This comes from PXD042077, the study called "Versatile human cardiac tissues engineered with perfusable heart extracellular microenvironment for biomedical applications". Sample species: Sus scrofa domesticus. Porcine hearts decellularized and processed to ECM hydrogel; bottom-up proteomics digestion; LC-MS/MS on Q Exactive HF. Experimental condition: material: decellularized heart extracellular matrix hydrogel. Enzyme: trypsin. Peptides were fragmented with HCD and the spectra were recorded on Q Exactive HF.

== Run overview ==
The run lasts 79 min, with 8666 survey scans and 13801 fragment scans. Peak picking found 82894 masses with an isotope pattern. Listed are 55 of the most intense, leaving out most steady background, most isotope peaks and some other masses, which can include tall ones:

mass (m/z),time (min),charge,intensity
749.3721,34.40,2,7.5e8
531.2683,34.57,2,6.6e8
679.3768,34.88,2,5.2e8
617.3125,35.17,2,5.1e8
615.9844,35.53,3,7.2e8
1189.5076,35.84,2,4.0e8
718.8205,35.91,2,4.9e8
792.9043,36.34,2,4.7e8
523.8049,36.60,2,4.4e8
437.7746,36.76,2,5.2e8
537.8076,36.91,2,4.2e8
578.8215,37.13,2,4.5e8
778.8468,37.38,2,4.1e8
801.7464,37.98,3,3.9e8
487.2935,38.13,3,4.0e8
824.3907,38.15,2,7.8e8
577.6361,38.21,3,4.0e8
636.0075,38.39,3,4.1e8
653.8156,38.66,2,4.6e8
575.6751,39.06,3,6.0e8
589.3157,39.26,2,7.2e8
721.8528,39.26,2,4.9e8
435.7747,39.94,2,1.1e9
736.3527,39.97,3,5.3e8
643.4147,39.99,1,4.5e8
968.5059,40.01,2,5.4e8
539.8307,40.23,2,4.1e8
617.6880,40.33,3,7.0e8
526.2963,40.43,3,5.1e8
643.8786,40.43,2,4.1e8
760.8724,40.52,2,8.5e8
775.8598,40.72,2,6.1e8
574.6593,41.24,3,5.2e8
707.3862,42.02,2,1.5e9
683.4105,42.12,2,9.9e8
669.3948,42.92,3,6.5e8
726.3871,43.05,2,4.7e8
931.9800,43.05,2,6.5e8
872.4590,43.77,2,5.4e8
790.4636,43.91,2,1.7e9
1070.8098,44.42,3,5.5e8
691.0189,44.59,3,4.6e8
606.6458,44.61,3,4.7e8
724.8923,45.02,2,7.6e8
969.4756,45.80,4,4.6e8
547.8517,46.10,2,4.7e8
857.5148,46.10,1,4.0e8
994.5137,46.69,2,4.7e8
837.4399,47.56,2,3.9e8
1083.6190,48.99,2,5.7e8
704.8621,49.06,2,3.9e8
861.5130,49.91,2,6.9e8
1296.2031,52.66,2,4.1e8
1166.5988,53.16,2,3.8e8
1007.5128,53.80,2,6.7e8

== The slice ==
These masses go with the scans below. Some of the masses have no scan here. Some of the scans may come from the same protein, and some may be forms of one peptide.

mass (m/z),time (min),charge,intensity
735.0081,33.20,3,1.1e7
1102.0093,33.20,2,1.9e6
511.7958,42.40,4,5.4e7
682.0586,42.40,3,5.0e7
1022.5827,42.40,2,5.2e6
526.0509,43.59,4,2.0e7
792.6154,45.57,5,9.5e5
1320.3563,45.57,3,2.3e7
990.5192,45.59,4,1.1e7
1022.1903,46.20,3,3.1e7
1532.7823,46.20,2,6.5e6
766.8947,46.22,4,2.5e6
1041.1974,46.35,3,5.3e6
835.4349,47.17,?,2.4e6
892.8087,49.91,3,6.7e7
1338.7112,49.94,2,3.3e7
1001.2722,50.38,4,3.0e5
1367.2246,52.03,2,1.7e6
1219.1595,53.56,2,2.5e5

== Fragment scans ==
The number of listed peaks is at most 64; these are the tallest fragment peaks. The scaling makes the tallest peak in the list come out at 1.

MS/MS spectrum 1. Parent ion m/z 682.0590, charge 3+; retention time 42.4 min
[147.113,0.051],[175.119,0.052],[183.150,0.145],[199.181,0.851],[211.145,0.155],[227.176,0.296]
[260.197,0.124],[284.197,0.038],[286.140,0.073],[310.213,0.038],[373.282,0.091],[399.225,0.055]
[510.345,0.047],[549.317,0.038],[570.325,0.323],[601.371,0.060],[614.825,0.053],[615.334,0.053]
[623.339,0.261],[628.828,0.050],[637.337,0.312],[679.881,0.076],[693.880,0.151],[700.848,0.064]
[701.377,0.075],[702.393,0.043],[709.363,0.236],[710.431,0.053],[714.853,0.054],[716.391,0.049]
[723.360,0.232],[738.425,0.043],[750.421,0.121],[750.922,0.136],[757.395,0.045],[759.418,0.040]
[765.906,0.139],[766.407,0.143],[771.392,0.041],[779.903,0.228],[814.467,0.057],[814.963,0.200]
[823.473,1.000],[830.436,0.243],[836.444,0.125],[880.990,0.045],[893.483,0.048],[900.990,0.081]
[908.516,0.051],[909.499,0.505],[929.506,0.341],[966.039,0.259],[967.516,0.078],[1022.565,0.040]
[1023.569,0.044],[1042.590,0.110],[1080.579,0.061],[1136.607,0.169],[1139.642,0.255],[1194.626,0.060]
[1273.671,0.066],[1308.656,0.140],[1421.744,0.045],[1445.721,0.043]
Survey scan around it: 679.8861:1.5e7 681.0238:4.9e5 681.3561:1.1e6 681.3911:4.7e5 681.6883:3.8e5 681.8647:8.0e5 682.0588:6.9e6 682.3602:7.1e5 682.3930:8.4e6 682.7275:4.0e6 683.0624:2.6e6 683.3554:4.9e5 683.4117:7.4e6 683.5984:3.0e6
ID: ILGDPEALRDLLNNHILK
Confidence: very strong
From: Transforming growth factor-beta-induced protein ig-h3 (TGFBI, O11780)
Interpreted peaks:
* 147.113 = y1+
* 260.197 = y2+
* 373.282 = y3+
* 510.345 = y4+
* 738.425 = y6+
* 710.431 = y12++
* 823.473 = y14++
* 880.990 = y15++
* 909.499 = y16++
* 966.039 = y17++
* 227.176 = b2+
* 284.197 = b3+
* 399.225 = b4+
* 1080.579 = b10+
* 836.444 = b15++
* 814.467 = y14-H2O++
* 814.963 = y14-NH3++
* 900.990 = y16-NH3++
* 199.181 = a2+
* 286.140 = internal-LGD

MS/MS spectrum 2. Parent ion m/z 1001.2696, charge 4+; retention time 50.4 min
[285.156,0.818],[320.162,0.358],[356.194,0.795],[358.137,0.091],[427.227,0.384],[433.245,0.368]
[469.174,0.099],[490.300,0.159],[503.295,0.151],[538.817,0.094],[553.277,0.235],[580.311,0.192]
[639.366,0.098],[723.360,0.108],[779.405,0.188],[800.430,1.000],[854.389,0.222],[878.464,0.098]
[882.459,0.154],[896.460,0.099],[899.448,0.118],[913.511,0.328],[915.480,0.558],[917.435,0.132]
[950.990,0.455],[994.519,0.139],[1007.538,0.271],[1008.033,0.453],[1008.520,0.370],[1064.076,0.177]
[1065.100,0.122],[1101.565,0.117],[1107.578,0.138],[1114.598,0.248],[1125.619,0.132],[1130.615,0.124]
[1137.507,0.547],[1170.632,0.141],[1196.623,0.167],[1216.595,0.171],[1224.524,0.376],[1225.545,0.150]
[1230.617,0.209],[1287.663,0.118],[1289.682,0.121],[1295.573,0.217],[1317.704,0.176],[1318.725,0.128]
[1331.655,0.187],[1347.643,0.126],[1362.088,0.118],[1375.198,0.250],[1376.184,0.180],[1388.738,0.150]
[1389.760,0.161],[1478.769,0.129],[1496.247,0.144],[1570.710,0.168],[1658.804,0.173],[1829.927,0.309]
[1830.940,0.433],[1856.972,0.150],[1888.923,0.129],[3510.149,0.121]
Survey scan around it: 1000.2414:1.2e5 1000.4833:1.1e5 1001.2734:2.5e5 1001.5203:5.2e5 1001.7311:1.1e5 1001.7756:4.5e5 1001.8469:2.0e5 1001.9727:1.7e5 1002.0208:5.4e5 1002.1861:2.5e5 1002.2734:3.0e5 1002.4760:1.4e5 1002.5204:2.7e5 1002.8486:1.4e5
ID: [+43.0058]-AAVAASGLNTLLEGDGQYTLLAPTNEAFEKIPAETLNR
Confidence: weak
From: a variant or close relative of Transforming growth factor-beta-induced protein ig-h3 (TGFBI, O11780), if the peptide is right
Interpreted peaks:
* 503.295 = y4+
* 800.430 = y7+
* 913.511 = y8+
* 1170.632 = y10+
* 1317.704 = y11+
* 1388.738 = y12+
* 1829.927 = y16+
* 915.480 = y16++
* 950.990 = y17++
* 1007.538 = y18++
* 1064.076 = y19++
* 1114.598 = y20++
* 285.156 = b3+
* 356.194 = b4+
* 427.227 = b5+
* 899.448 = b10+
* 1125.619 = b12+
* 553.277 = b7-H2O+
* 994.519 = b11-H2O+
* 358.137 = internal-GDGQ
* 1008.033 = y18++ isotope
* 1830.940 = y16+ isotope

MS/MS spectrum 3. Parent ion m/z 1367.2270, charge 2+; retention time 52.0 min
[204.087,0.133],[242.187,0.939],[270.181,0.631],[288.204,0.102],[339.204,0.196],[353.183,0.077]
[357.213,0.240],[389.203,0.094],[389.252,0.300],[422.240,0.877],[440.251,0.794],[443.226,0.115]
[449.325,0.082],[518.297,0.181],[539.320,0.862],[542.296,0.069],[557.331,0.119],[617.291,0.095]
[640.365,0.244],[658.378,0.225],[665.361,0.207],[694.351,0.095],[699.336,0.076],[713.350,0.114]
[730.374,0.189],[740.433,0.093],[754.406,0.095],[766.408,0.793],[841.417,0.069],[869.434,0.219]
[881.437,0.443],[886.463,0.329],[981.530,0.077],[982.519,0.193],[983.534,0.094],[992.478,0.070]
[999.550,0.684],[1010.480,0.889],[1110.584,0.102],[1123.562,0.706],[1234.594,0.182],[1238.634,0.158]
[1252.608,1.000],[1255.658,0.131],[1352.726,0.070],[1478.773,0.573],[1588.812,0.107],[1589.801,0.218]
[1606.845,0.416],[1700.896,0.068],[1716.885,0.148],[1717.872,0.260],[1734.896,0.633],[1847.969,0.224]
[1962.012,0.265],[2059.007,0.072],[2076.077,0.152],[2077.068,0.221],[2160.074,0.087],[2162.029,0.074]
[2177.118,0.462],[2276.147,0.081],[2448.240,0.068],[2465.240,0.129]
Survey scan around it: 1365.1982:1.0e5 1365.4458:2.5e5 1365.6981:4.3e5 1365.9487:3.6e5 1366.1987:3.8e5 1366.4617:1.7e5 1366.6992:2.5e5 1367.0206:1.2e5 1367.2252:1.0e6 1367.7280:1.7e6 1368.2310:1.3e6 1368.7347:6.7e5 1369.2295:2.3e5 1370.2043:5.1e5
ID: [+57.0215]-VISTVTNNIQQIIEIEDTFETLR
Confidence: weak
From: Transforming growth factor-beta-induced protein ig-h3 (TGFBI, O11780), if the peptide is right
Interpreted peaks:
* 288.204 = y2+
* 389.252 = y3+
* 518.297 = y4+
* 665.361 = y5+
* 766.408 = y6+
* 881.437 = y7+
* 1010.480 = y8+
* 1123.562 = y9+
* 1252.608 = y10+
* 1478.773 = y12+
* 1606.845 = y13+
* 1734.896 = y14+
* 1847.969 = y15+
* 1962.012 = y16+
* 2076.077 = y17+
* 2177.118 = y18+
* 270.181 = b2+
* 357.213 = b3+
* 557.331 = b5+
* 658.378 = b6+
* 886.463 = b8+
* 999.550 = b9+
* 1255.658 = b11+
* 992.478 = y8-H2O+
* 1234.594 = y10-H2O+
* 1588.812 = y13-H2O+
* 1589.801 = y13-NH3+
* 1716.885 = y14-H2O+
* 1717.872 = y14-NH3+
* 2160.074 = y18-NH3+
* 339.204 = b3-H2O+
* 440.251 = b4-H2O+
* 539.320 = b5-H2O+
* 640.365 = b6-H2O+
* 754.406 = b7-H2O+
* 869.434 = b8-NH3+
* 982.519 = b9-NH3+
* 1110.584 = b10-NH3+
* 1238.634 = b11-NH3+
* 242.187 = a2+
* 389.203 = internal-STVT
* 443.226 = internal-TNNI
* 2077.068 = y17+ isotope

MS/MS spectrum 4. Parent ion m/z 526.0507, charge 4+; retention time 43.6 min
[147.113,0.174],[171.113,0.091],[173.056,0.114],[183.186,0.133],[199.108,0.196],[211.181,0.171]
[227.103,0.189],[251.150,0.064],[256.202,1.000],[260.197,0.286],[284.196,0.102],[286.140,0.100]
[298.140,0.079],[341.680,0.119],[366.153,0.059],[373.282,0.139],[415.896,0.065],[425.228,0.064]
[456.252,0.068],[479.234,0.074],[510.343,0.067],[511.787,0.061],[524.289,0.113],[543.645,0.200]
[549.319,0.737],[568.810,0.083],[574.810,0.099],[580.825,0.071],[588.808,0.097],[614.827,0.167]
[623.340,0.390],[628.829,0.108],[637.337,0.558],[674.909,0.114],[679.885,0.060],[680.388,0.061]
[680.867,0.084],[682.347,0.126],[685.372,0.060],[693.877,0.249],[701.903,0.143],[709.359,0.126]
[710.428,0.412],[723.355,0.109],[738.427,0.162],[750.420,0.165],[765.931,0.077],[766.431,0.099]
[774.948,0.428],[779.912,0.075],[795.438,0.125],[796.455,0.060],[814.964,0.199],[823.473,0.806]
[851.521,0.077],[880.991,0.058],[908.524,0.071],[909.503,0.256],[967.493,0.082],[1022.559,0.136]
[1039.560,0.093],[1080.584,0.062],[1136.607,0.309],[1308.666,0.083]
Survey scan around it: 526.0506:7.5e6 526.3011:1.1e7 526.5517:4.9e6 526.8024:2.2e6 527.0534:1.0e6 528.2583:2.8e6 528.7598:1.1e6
Relative to scan 1, the neutral mass is about 57.02 Da heavier. Shared peaks include that scan's y2+, y3+, y4+, y6+, y12++, y14++, y15++ and y16++. Moved by the same mass: that scan's b2+ to 284.196, b4+ to 456.252.
ID: [+57.0215]-ILGDPEALRDLLNNHILK
Confidence: moderate
From: Transforming growth factor-beta-induced protein ig-h3 (TGFBI, O11780), if the peptide is right
Interpreted peaks:
* 147.113 = y1+
* 260.197 = y2+
* 373.282 = y3+
* 510.343 = y4+
* 738.427 = y6+
* 851.521 = y7+
* 674.909 = y11++
* 710.428 = y12++
* 774.948 = y13++
* 823.473 = y14++
* 549.319 = y14+++
* 880.991 = y15++
* 909.503 = y16++
* 171.113 = b1+
* 284.196 = b2+
* 456.252 = b4+
* 682.347 = b6+
* 1022.559 = b9+
* 511.787 = b9++
* 701.903 = y12-NH3++
* 766.431 = y13-NH3++
* 814.964 = y14-NH3++
* 256.202 = a2+
* 173.056 = internal-GD
* 199.108 = internal-PE-CO
* 227.103 = internal-PE
* 251.150 = internal-HI
* 286.140 = internal-LGD
* 298.140 = internal-PEA
* 366.153 = internal-NNH
* 479.234 = internal-LNNH

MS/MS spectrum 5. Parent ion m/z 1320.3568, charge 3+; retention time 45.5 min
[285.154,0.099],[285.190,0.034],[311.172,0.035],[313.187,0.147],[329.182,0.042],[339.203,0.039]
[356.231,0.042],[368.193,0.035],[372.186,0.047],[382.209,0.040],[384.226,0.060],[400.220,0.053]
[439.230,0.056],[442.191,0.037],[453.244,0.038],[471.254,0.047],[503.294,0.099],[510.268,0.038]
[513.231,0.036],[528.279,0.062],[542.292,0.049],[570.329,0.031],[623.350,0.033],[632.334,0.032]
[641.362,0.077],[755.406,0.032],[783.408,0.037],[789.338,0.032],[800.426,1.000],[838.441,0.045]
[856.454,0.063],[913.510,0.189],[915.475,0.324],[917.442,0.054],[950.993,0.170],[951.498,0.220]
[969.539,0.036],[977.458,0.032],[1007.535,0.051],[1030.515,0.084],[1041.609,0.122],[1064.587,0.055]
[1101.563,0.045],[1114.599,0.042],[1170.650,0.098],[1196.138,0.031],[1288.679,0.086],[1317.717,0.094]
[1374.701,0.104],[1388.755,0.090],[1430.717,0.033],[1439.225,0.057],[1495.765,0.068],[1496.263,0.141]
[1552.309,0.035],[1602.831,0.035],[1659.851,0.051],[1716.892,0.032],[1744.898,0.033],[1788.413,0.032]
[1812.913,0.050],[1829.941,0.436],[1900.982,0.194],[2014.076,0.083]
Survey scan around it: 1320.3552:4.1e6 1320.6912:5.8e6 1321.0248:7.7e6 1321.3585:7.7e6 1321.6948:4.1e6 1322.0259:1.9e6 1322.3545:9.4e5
ID: AAVAASGLNTLLEGDGQYTLLAPTNEAFEKIPAETLNR
Confidence: very strong
From: a variant or close relative of Transforming growth factor-beta-induced protein ig-h3 (TGFBI, O11780)
Interpreted peaks:
* 503.294 = y4+
* 632.334 = y5+
* 800.426 = y7+
* 913.510 = y8+
* 1041.609 = y9+
* 1170.650 = y10+
* 1317.717 = y11+
* 1388.755 = y12+
* 1829.941 = y16+
* 915.475 = y16++
* 1900.982 = y17+
* 950.993 = y17++
* 2014.076 = y18+
* 1007.535 = y18++
* 1114.599 = y20++
* 1196.138 = y21++
* 1288.679 = y23++
* 1374.701 = y25++
* 1439.225 = y26++
* 1495.765 = y27++
* 1552.309 = y28++
* 1602.831 = y29++
* 1659.851 = y30++
* 1744.898 = y32++
* 1788.413 = y33++
* 313.187 = b4+
* 384.226 = b5+
* 471.254 = b6+
* 528.279 = b7+
* 641.362 = b8+
* 755.406 = b9+
* 856.454 = b10+
* 969.539 = b11+
* 783.408 = y7-NH3+
* 1812.913 = y16-NH3+
* 1430.717 = y26-NH3++
* 453.244 = b6-H2O+
* 510.268 = b7-H2O+
* 623.350 = b8-H2O+
* 838.441 = b10-H2O+
* 285.190 = a4+
* 356.231 = a5+
* 285.154 = internal-GLN
* 311.172 = internal-LNT-H2O
* 329.182 = internal-LNT
* 372.186 = internal-SGLN
* 442.191 = internal-PTNE
* 513.231 = internal-PTNEA
* 951.498 = y17++ isotope
* 1496.263 = y27++ isotope

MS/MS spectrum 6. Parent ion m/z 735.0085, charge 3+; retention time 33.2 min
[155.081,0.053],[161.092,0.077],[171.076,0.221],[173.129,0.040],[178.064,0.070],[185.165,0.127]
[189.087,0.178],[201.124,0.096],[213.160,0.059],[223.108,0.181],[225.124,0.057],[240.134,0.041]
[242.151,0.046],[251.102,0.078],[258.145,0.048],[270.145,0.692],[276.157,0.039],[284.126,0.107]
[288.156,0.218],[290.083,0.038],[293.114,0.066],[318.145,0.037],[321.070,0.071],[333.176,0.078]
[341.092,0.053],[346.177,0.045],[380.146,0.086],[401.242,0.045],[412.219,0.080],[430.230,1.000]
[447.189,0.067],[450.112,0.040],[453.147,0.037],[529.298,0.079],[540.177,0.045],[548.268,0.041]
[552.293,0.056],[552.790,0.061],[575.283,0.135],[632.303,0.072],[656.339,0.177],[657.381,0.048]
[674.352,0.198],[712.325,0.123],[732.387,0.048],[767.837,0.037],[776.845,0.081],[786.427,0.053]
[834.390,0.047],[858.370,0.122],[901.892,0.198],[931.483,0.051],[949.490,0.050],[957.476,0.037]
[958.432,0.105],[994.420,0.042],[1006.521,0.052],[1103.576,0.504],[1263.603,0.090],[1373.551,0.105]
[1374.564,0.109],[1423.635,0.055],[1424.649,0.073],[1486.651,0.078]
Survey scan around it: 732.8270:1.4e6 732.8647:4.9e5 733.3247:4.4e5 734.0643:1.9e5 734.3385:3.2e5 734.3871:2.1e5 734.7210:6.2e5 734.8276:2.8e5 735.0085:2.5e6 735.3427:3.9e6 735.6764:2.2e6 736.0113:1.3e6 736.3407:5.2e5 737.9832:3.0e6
ID: STVISYEC[+57.0215]C[+57.0215]PGYEKVPGEK
Confidence: very strong
From: Transforming growth factor-beta-induced protein ig-h3 (TGFBI, O11780)
Interpreted peaks:
* 276.157 = y2+
* 333.176 = y3+
* 430.230 = y4+
* 529.298 = y5+
* 657.381 = y6+
* 786.427 = y7+
* 949.490 = y8+
* 1006.521 = y9+
* 1103.576 = y10+
* 552.293 = y10++
* 1263.603 = y11+
* 632.303 = y11++
* 1423.635 = y12+
* 712.325 = y12++
* 776.845 = y13++
* 858.370 = y14++
* 901.892 = y15++
* 958.432 = y16++
* 189.087 = b2+
* 288.156 = b3+
* 401.242 = b4+
* 258.145 = y2-H2O+
* 412.219 = y4-H2O+
* 931.483 = y8-H2O+
* 767.837 = y13-H2O++
* 171.076 = b2-H2O+
* 270.145 = b3-H2O+
* 161.092 = a2+
* 155.081 = internal-PG
* 173.129 = internal-TV-CO
* 185.165 = internal-VI-CO
* 201.124 = internal-TV
* 213.160 = internal-VI
* 223.108 = internal-SY-CO
* 251.102 = internal-SY
* 284.126 = internal-PGE
* 290.083 = internal-EC[+57.0215]
* 293.114 = internal-YE
* 318.145 = internal-PGY
* 321.070 = internal-C[+57.0215]C[+57.0215]
* 380.146 = internal-SYE
* 447.189 = internal-PGYE
* 450.112 = internal-EC[+57.0215]C[+57.0215]
* 453.147 = internal-YEC[+57.0215]
* 540.177 = internal-SYEC[+57.0215]
* 575.283 = internal-PGYEK
* 674.352 = internal-PGYEKV
* 552.790 = y10++ isotope
* 1424.649 = y12+ isotope

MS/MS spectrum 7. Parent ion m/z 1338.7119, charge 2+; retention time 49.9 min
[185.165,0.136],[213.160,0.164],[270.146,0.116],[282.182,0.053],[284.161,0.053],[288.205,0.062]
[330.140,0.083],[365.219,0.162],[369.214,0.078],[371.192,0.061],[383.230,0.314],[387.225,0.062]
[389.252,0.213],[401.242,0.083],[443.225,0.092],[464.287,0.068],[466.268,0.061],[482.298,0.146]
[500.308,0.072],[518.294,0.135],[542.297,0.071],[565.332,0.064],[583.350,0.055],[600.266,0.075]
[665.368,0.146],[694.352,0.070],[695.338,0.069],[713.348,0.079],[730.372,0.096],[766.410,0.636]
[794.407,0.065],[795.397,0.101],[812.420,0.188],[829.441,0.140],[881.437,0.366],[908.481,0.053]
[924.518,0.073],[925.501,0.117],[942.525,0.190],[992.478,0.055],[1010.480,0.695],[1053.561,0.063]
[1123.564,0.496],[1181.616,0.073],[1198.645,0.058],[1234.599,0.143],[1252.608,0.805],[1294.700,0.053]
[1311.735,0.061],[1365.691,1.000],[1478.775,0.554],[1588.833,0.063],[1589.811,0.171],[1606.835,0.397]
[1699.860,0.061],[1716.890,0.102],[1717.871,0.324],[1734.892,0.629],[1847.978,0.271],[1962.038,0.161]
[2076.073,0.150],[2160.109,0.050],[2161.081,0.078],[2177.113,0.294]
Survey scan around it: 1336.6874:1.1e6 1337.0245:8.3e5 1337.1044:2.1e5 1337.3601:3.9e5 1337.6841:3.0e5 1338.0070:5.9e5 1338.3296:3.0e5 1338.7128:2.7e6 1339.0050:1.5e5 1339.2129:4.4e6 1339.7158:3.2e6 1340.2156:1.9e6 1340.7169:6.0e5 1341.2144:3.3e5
ID: VISTVTNNIQQIIEIEDTFETLR
Confidence: very strong
From: Transforming growth factor-beta-induced protein ig-h3 (TGFBI, O11780)
Interpreted peaks:
* 288.205 = y2+
* 389.252 = y3+
* 518.294 = y4+
* 665.368 = y5+
* 766.410 = y6+
* 881.437 = y7+
* 1010.480 = y8+
* 1123.564 = y9+
* 1252.608 = y10+
* 1365.691 = y11+
* 1478.775 = y12+
* 1606.835 = y13+
* 1734.892 = y14+
* 1847.978 = y15+
* 1962.038 = y16+
* 2076.073 = y17+
* 2177.113 = y18+
* 213.160 = b2+
* 401.242 = b4+
* 500.308 = b5+
* 829.441 = b8+
* 942.525 = b9+
* 1198.645 = b11+
* 1311.735 = b12+
* 992.478 = y8-H2O+
* 1234.599 = y10-H2O+
* 1588.833 = y13-H2O+
* 1589.811 = y13-NH3+
* 1716.890 = y14-H2O+
* 1717.871 = y14-NH3+
* 282.182 = b3-H2O+
* 383.230 = b4-H2O+
* 482.298 = b5-H2O+
* 583.350 = b6-H2O+
* 812.420 = b8-NH3+
* 924.518 = b9-H2O+
* 925.501 = b9-NH3+
* 1053.561 = b10-NH3+
* 1181.616 = b11-NH3+
* 1294.700 = b12-NH3+
* 185.165 = a2+
* 330.140 = internal-TNN
* 443.225 = internal-TNNI

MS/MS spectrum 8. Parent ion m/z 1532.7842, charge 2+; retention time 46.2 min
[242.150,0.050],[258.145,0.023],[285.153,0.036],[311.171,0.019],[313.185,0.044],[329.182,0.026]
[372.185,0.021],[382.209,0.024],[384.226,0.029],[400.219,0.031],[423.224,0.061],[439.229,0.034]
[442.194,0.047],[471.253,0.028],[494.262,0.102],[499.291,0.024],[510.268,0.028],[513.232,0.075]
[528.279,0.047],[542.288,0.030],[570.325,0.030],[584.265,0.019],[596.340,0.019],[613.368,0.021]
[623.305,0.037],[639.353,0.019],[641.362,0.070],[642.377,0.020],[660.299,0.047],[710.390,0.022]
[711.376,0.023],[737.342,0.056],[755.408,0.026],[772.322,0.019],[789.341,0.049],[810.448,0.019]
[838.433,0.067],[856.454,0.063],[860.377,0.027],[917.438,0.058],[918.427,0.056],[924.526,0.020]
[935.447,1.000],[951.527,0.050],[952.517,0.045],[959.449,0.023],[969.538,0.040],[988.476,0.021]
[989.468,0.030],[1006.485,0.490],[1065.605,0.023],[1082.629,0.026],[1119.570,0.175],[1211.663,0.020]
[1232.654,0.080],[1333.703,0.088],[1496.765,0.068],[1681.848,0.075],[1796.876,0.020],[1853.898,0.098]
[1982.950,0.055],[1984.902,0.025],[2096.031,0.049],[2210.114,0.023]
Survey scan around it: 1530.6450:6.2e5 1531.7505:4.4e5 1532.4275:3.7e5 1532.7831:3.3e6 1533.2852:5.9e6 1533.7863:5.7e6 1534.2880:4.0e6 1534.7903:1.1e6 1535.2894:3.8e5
Against scan 5, this peptide measures about 894.49 Da lighter. Shared peaks include scan 5's b4+, b5+, b6+, b7+, b8+, b9+, b10+ and b11+. Moved by the same mass: that scan's y11+ to 423.224 (y3+ here), y12+ to 494.262 (y4+ here), y16+ to 935.447 (y8+ here), y17+ to 1006.485 (y9+ here), y18+ to 1119.570 (y10+ here).
ID: AAVAASGLNTLLEGDGQYTLLAPTNEAFEK
Confidence: very strong
From: a variant or close relative of Transforming growth factor-beta-induced protein ig-h3 (TGFBI, O11780)
Interpreted peaks:
* 423.224 = y3+
* 494.262 = y4+
* 623.305 = y5+
* 737.342 = y6+
* 935.447 = y8+
* 1006.485 = y9+
* 1119.570 = y10+
* 1232.654 = y11+
* 1333.703 = y12+
* 1496.765 = y13+
* 1681.848 = y15+
* 1796.876 = y16+
* 1853.898 = y17+
* 1982.950 = y18+
* 2096.031 = y19+
* 242.150 = b3+
* 313.185 = b4+
* 384.226 = b5+
* 471.253 = b6+
* 528.279 = b7+
* 641.362 = b8+
* 755.408 = b9+
* 856.454 = b10+
* 969.538 = b11+
* 1082.629 = b12+
* 1211.663 = b13+
* 258.145 = y2-H2O+
* 917.438 = y8-H2O+
* 918.427 = y8-NH3+
* 988.476 = y9-H2O+
* 989.468 = y9-NH3+
* 510.268 = b7-H2O+
* 951.527 = b11-H2O+
* 952.517 = b11-NH3+
* 1065.605 = b12-NH3+
* 613.368 = a8+
* 311.171 = internal-LNT-H2O
* 329.182 = internal-LNT
* 442.194 = internal-PTNE
* 513.232 = internal-PTNEA
* 660.299 = internal-PTNEAF

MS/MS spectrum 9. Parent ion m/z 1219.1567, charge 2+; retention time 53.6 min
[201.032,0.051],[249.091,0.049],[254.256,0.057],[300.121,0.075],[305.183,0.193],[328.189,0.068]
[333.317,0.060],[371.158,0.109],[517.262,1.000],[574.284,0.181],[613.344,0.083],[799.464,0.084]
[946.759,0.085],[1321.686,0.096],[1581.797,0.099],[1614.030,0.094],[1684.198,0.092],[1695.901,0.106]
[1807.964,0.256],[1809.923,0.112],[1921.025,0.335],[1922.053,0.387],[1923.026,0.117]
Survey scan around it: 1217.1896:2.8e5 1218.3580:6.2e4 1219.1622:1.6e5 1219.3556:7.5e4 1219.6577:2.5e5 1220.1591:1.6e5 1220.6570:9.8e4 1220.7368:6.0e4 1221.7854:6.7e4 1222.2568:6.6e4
ID: DVLATNGVIH[+57.0215]FIDELLIPDSAK
Confidence: very weak
From: Transforming growth factor-beta-induced protein ig-h3 (TGFBI, O11780), if the peptide is right
Interpreted peaks:
* 305.183 = y3+
* 517.262 = y5+
* 328.189 = b3+
* 1581.797 = b14+
* 1807.964 = b16+
* 300.121 = internal-PDS
* 371.158 = internal-PDSA

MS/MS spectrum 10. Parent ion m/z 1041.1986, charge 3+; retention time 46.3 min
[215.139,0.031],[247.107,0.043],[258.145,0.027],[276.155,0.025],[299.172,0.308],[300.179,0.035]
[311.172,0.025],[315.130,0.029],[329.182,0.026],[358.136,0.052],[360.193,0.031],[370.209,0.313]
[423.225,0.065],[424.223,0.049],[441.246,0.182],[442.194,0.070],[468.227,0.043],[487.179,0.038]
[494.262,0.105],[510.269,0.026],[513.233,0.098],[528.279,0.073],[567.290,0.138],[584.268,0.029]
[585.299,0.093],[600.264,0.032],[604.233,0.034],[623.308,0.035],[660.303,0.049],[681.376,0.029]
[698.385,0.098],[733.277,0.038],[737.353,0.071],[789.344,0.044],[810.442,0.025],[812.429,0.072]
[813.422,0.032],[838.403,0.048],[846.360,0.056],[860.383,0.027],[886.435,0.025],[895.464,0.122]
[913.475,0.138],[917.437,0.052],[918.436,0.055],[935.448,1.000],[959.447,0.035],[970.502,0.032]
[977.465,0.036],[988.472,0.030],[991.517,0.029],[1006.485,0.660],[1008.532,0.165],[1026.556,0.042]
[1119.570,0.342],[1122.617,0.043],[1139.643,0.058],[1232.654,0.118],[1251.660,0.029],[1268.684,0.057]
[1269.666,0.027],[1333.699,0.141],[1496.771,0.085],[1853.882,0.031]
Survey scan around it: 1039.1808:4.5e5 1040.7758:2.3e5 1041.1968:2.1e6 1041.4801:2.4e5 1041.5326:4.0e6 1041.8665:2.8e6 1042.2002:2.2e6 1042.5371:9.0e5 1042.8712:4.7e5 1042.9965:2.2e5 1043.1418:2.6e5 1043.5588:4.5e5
Compared with scan 8, the neutral mass is about 57.02 Da heavier. Shared peaks include that scan's y6+, y8+, y9+, y10+, y11+, y12+, y13+ and y17+. Shifted by that mass: scan 8's b3+ to 299.172, b4+ to 370.209, b5+ to 441.246, b6+ to 528.279, b7+ to 585.299.
ID: [+57.0215]-AAVAASGLNTLLEGDGQYTLLAPTNEAFEK
Confidence: moderate
From: a variant or close relative of Transforming growth factor-beta-induced protein ig-h3 (TGFBI, O11780), if the peptide is right
Interpreted peaks:
* 276.155 = y2+
* 423.225 = y3+
* 494.262 = y4+
* 623.308 = y5+
* 737.353 = y6+
* 838.403 = y7+
* 935.448 = y8+
* 468.227 = y8++
* 1006.485 = y9+
* 1119.570 = y10+
* 1232.654 = y11+
* 1333.699 = y12+
* 1496.771 = y13+
* 1853.882 = y17+
* 299.172 = b3+
* 370.209 = b4+
* 441.246 = b5+
* 528.279 = b6+
* 585.299 = b7+
* 698.385 = b8+
* 812.429 = b9+
* 913.475 = b10+
* 1026.556 = b11+
* 1139.643 = b12+
* 1268.684 = b13+
* 258.145 = y2-H2O+
* 917.437 = y8-H2O+
* 988.472 = y9-H2O+
* 510.269 = b6-H2O+
* 567.290 = b7-H2O+
* 895.464 = b10-H2O+
* 1122.617 = b12-NH3+
* 1251.660 = b13-NH3+
* 215.139 = internal-TL
* 311.172 = internal-LNT-H2O
* 315.130 = internal-NEA
* 329.182 = internal-LNT
* 358.136 = internal-GDGQ
* 442.194 = internal-PTNE
* 513.233 = internal-PTNEA
* 660.303 = internal-PTNEAF
* 918.436 = y8-H2O+ isotope

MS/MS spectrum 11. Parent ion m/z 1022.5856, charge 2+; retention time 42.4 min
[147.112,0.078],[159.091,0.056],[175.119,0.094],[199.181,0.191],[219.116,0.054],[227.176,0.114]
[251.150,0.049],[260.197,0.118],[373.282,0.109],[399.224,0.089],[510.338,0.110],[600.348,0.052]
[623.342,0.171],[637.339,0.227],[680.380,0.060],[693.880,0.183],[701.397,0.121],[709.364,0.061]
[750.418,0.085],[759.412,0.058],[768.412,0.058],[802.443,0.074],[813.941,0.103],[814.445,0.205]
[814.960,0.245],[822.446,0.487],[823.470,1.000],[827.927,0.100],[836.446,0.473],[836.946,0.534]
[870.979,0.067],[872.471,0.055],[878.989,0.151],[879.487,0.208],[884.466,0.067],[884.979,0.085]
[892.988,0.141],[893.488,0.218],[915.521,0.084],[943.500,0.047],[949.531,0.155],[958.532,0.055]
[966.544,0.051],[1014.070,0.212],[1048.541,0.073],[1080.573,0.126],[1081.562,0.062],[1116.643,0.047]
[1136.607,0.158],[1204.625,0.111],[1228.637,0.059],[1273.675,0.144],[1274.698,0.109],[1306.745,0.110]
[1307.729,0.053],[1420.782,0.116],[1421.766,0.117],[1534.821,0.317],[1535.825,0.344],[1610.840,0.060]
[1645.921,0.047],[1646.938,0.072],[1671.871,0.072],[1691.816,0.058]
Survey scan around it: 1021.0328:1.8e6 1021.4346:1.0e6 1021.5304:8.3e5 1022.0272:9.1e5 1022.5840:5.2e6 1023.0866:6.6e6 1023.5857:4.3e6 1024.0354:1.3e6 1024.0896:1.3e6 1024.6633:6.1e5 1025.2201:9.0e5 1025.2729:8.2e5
Same neutral mass as scan 1, in a different charge state and at about the same time. Shared peaks include scan 1's b4+, b10+, b15++, y1+, y2+, y3+, y4+ and y14++.
ID: ILGDPEALRDLLNNHILK
Confidence: very strong
From: Transforming growth factor-beta-induced protein ig-h3 (TGFBI, O11780)
Interpreted peaks:
* 147.112 = y1+
* 260.197 = y2+
* 373.282 = y3+
* 510.338 = y4+
* 1645.921 = y14+
* 823.470 = y14++
* 227.176 = b2+
* 399.224 = b4+
* 1080.573 = b10+
* 1306.745 = b12+
* 1420.782 = b13+
* 1534.821 = b14+
* 1671.871 = b15+
* 836.446 = b15++
* 892.988 = b16++
* 949.531 = b17++
* 814.960 = y14-NH3++
* 872.471 = y15-NH3++
* 759.412 = b14-NH3++
* 827.927 = b15-NH3++
* 884.466 = b16-NH3++
* 199.181 = a2+
* 1014.070 = p-NH3++
* 251.150 = internal-HI
* 836.946 = b15++ isotope
* 893.488 = b16++ isotope
* 1535.825 = b14+ isotope
* 1646.938 = y14+ isotope

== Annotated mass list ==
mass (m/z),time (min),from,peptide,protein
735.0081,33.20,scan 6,STVISYEC[+57.0215]C[+57.0215]PGYEKVPGEK,TGFBI
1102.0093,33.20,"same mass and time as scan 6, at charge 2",STVISYEC[+57.0215]C[+57.0215]PGYEKVPGEK,TGFBI
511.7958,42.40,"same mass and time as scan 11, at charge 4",ILGDPEALRDLLNNHILK,TGFBI
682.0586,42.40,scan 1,ILGDPEALRDLLNNHILK,TGFBI
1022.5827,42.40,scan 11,ILGDPEALRDLLNNHILK,TGFBI
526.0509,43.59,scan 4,[+57.0215]-ILGDPEALRDLLNNHILK (uncertain),"TGFBI, if the peptide is right"
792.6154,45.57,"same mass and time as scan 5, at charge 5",AAVAASGLNTLLEGDGQYTLLAPTNEAFEKIPAETLNR,a variant or close relative of TGFBI
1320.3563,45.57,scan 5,AAVAASGLNTLLEGDGQYTLLAPTNEAFEKIPAETLNR,a variant or close relative of TGFBI
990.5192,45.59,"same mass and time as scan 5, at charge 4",AAVAASGLNTLLEGDGQYTLLAPTNEAFEKIPAETLNR,a variant or close relative of TGFBI
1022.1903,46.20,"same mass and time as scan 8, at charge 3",AAVAASGLNTLLEGDGQYTLLAPTNEAFEK,a variant or close relative of TGFBI
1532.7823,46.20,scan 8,AAVAASGLNTLLEGDGQYTLLAPTNEAFEK,a variant or close relative of TGFBI
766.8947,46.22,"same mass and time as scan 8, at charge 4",AAVAASGLNTLLEGDGQYTLLAPTNEAFEK,a variant or close relative of TGFBI
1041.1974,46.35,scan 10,[+57.0215]-AAVAASGLNTLLEGDGQYTLLAPTNEAFEK (uncertain),"a variant or close relative of TGFBI, if the peptide is right"
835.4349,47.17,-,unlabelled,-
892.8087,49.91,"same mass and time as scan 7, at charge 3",VISTVTNNIQQIIEIEDTFETLR,TGFBI
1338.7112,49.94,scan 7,VISTVTNNIQQIIEIEDTFETLR,TGFBI
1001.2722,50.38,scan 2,[+43.0058]-AAVAASGLNTLLEGDGQYTLLAPTNEAFEKIPAETLNR (only a guess),"a variant or close relative of TGFBI, if the peptide is right"
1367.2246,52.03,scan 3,[+57.0215]-VISTVTNNIQQIIEIEDTFETLR (only a guess),"TGFBI, if the peptide is right"
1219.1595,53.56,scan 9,DVLATNGVIH[+57.0215]FIDELLIPDSAK (only a guess),"TGFBI, if the peptide is right"

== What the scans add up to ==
- Scans 1, 5, 6, 7, 8 and 11: 5 peptides of Transforming growth factor-beta-induced protein ig-h3 (TGFBI, O11780) or of its close relatives. Scans 2, 3, 4, 9 and 10 may belong here too.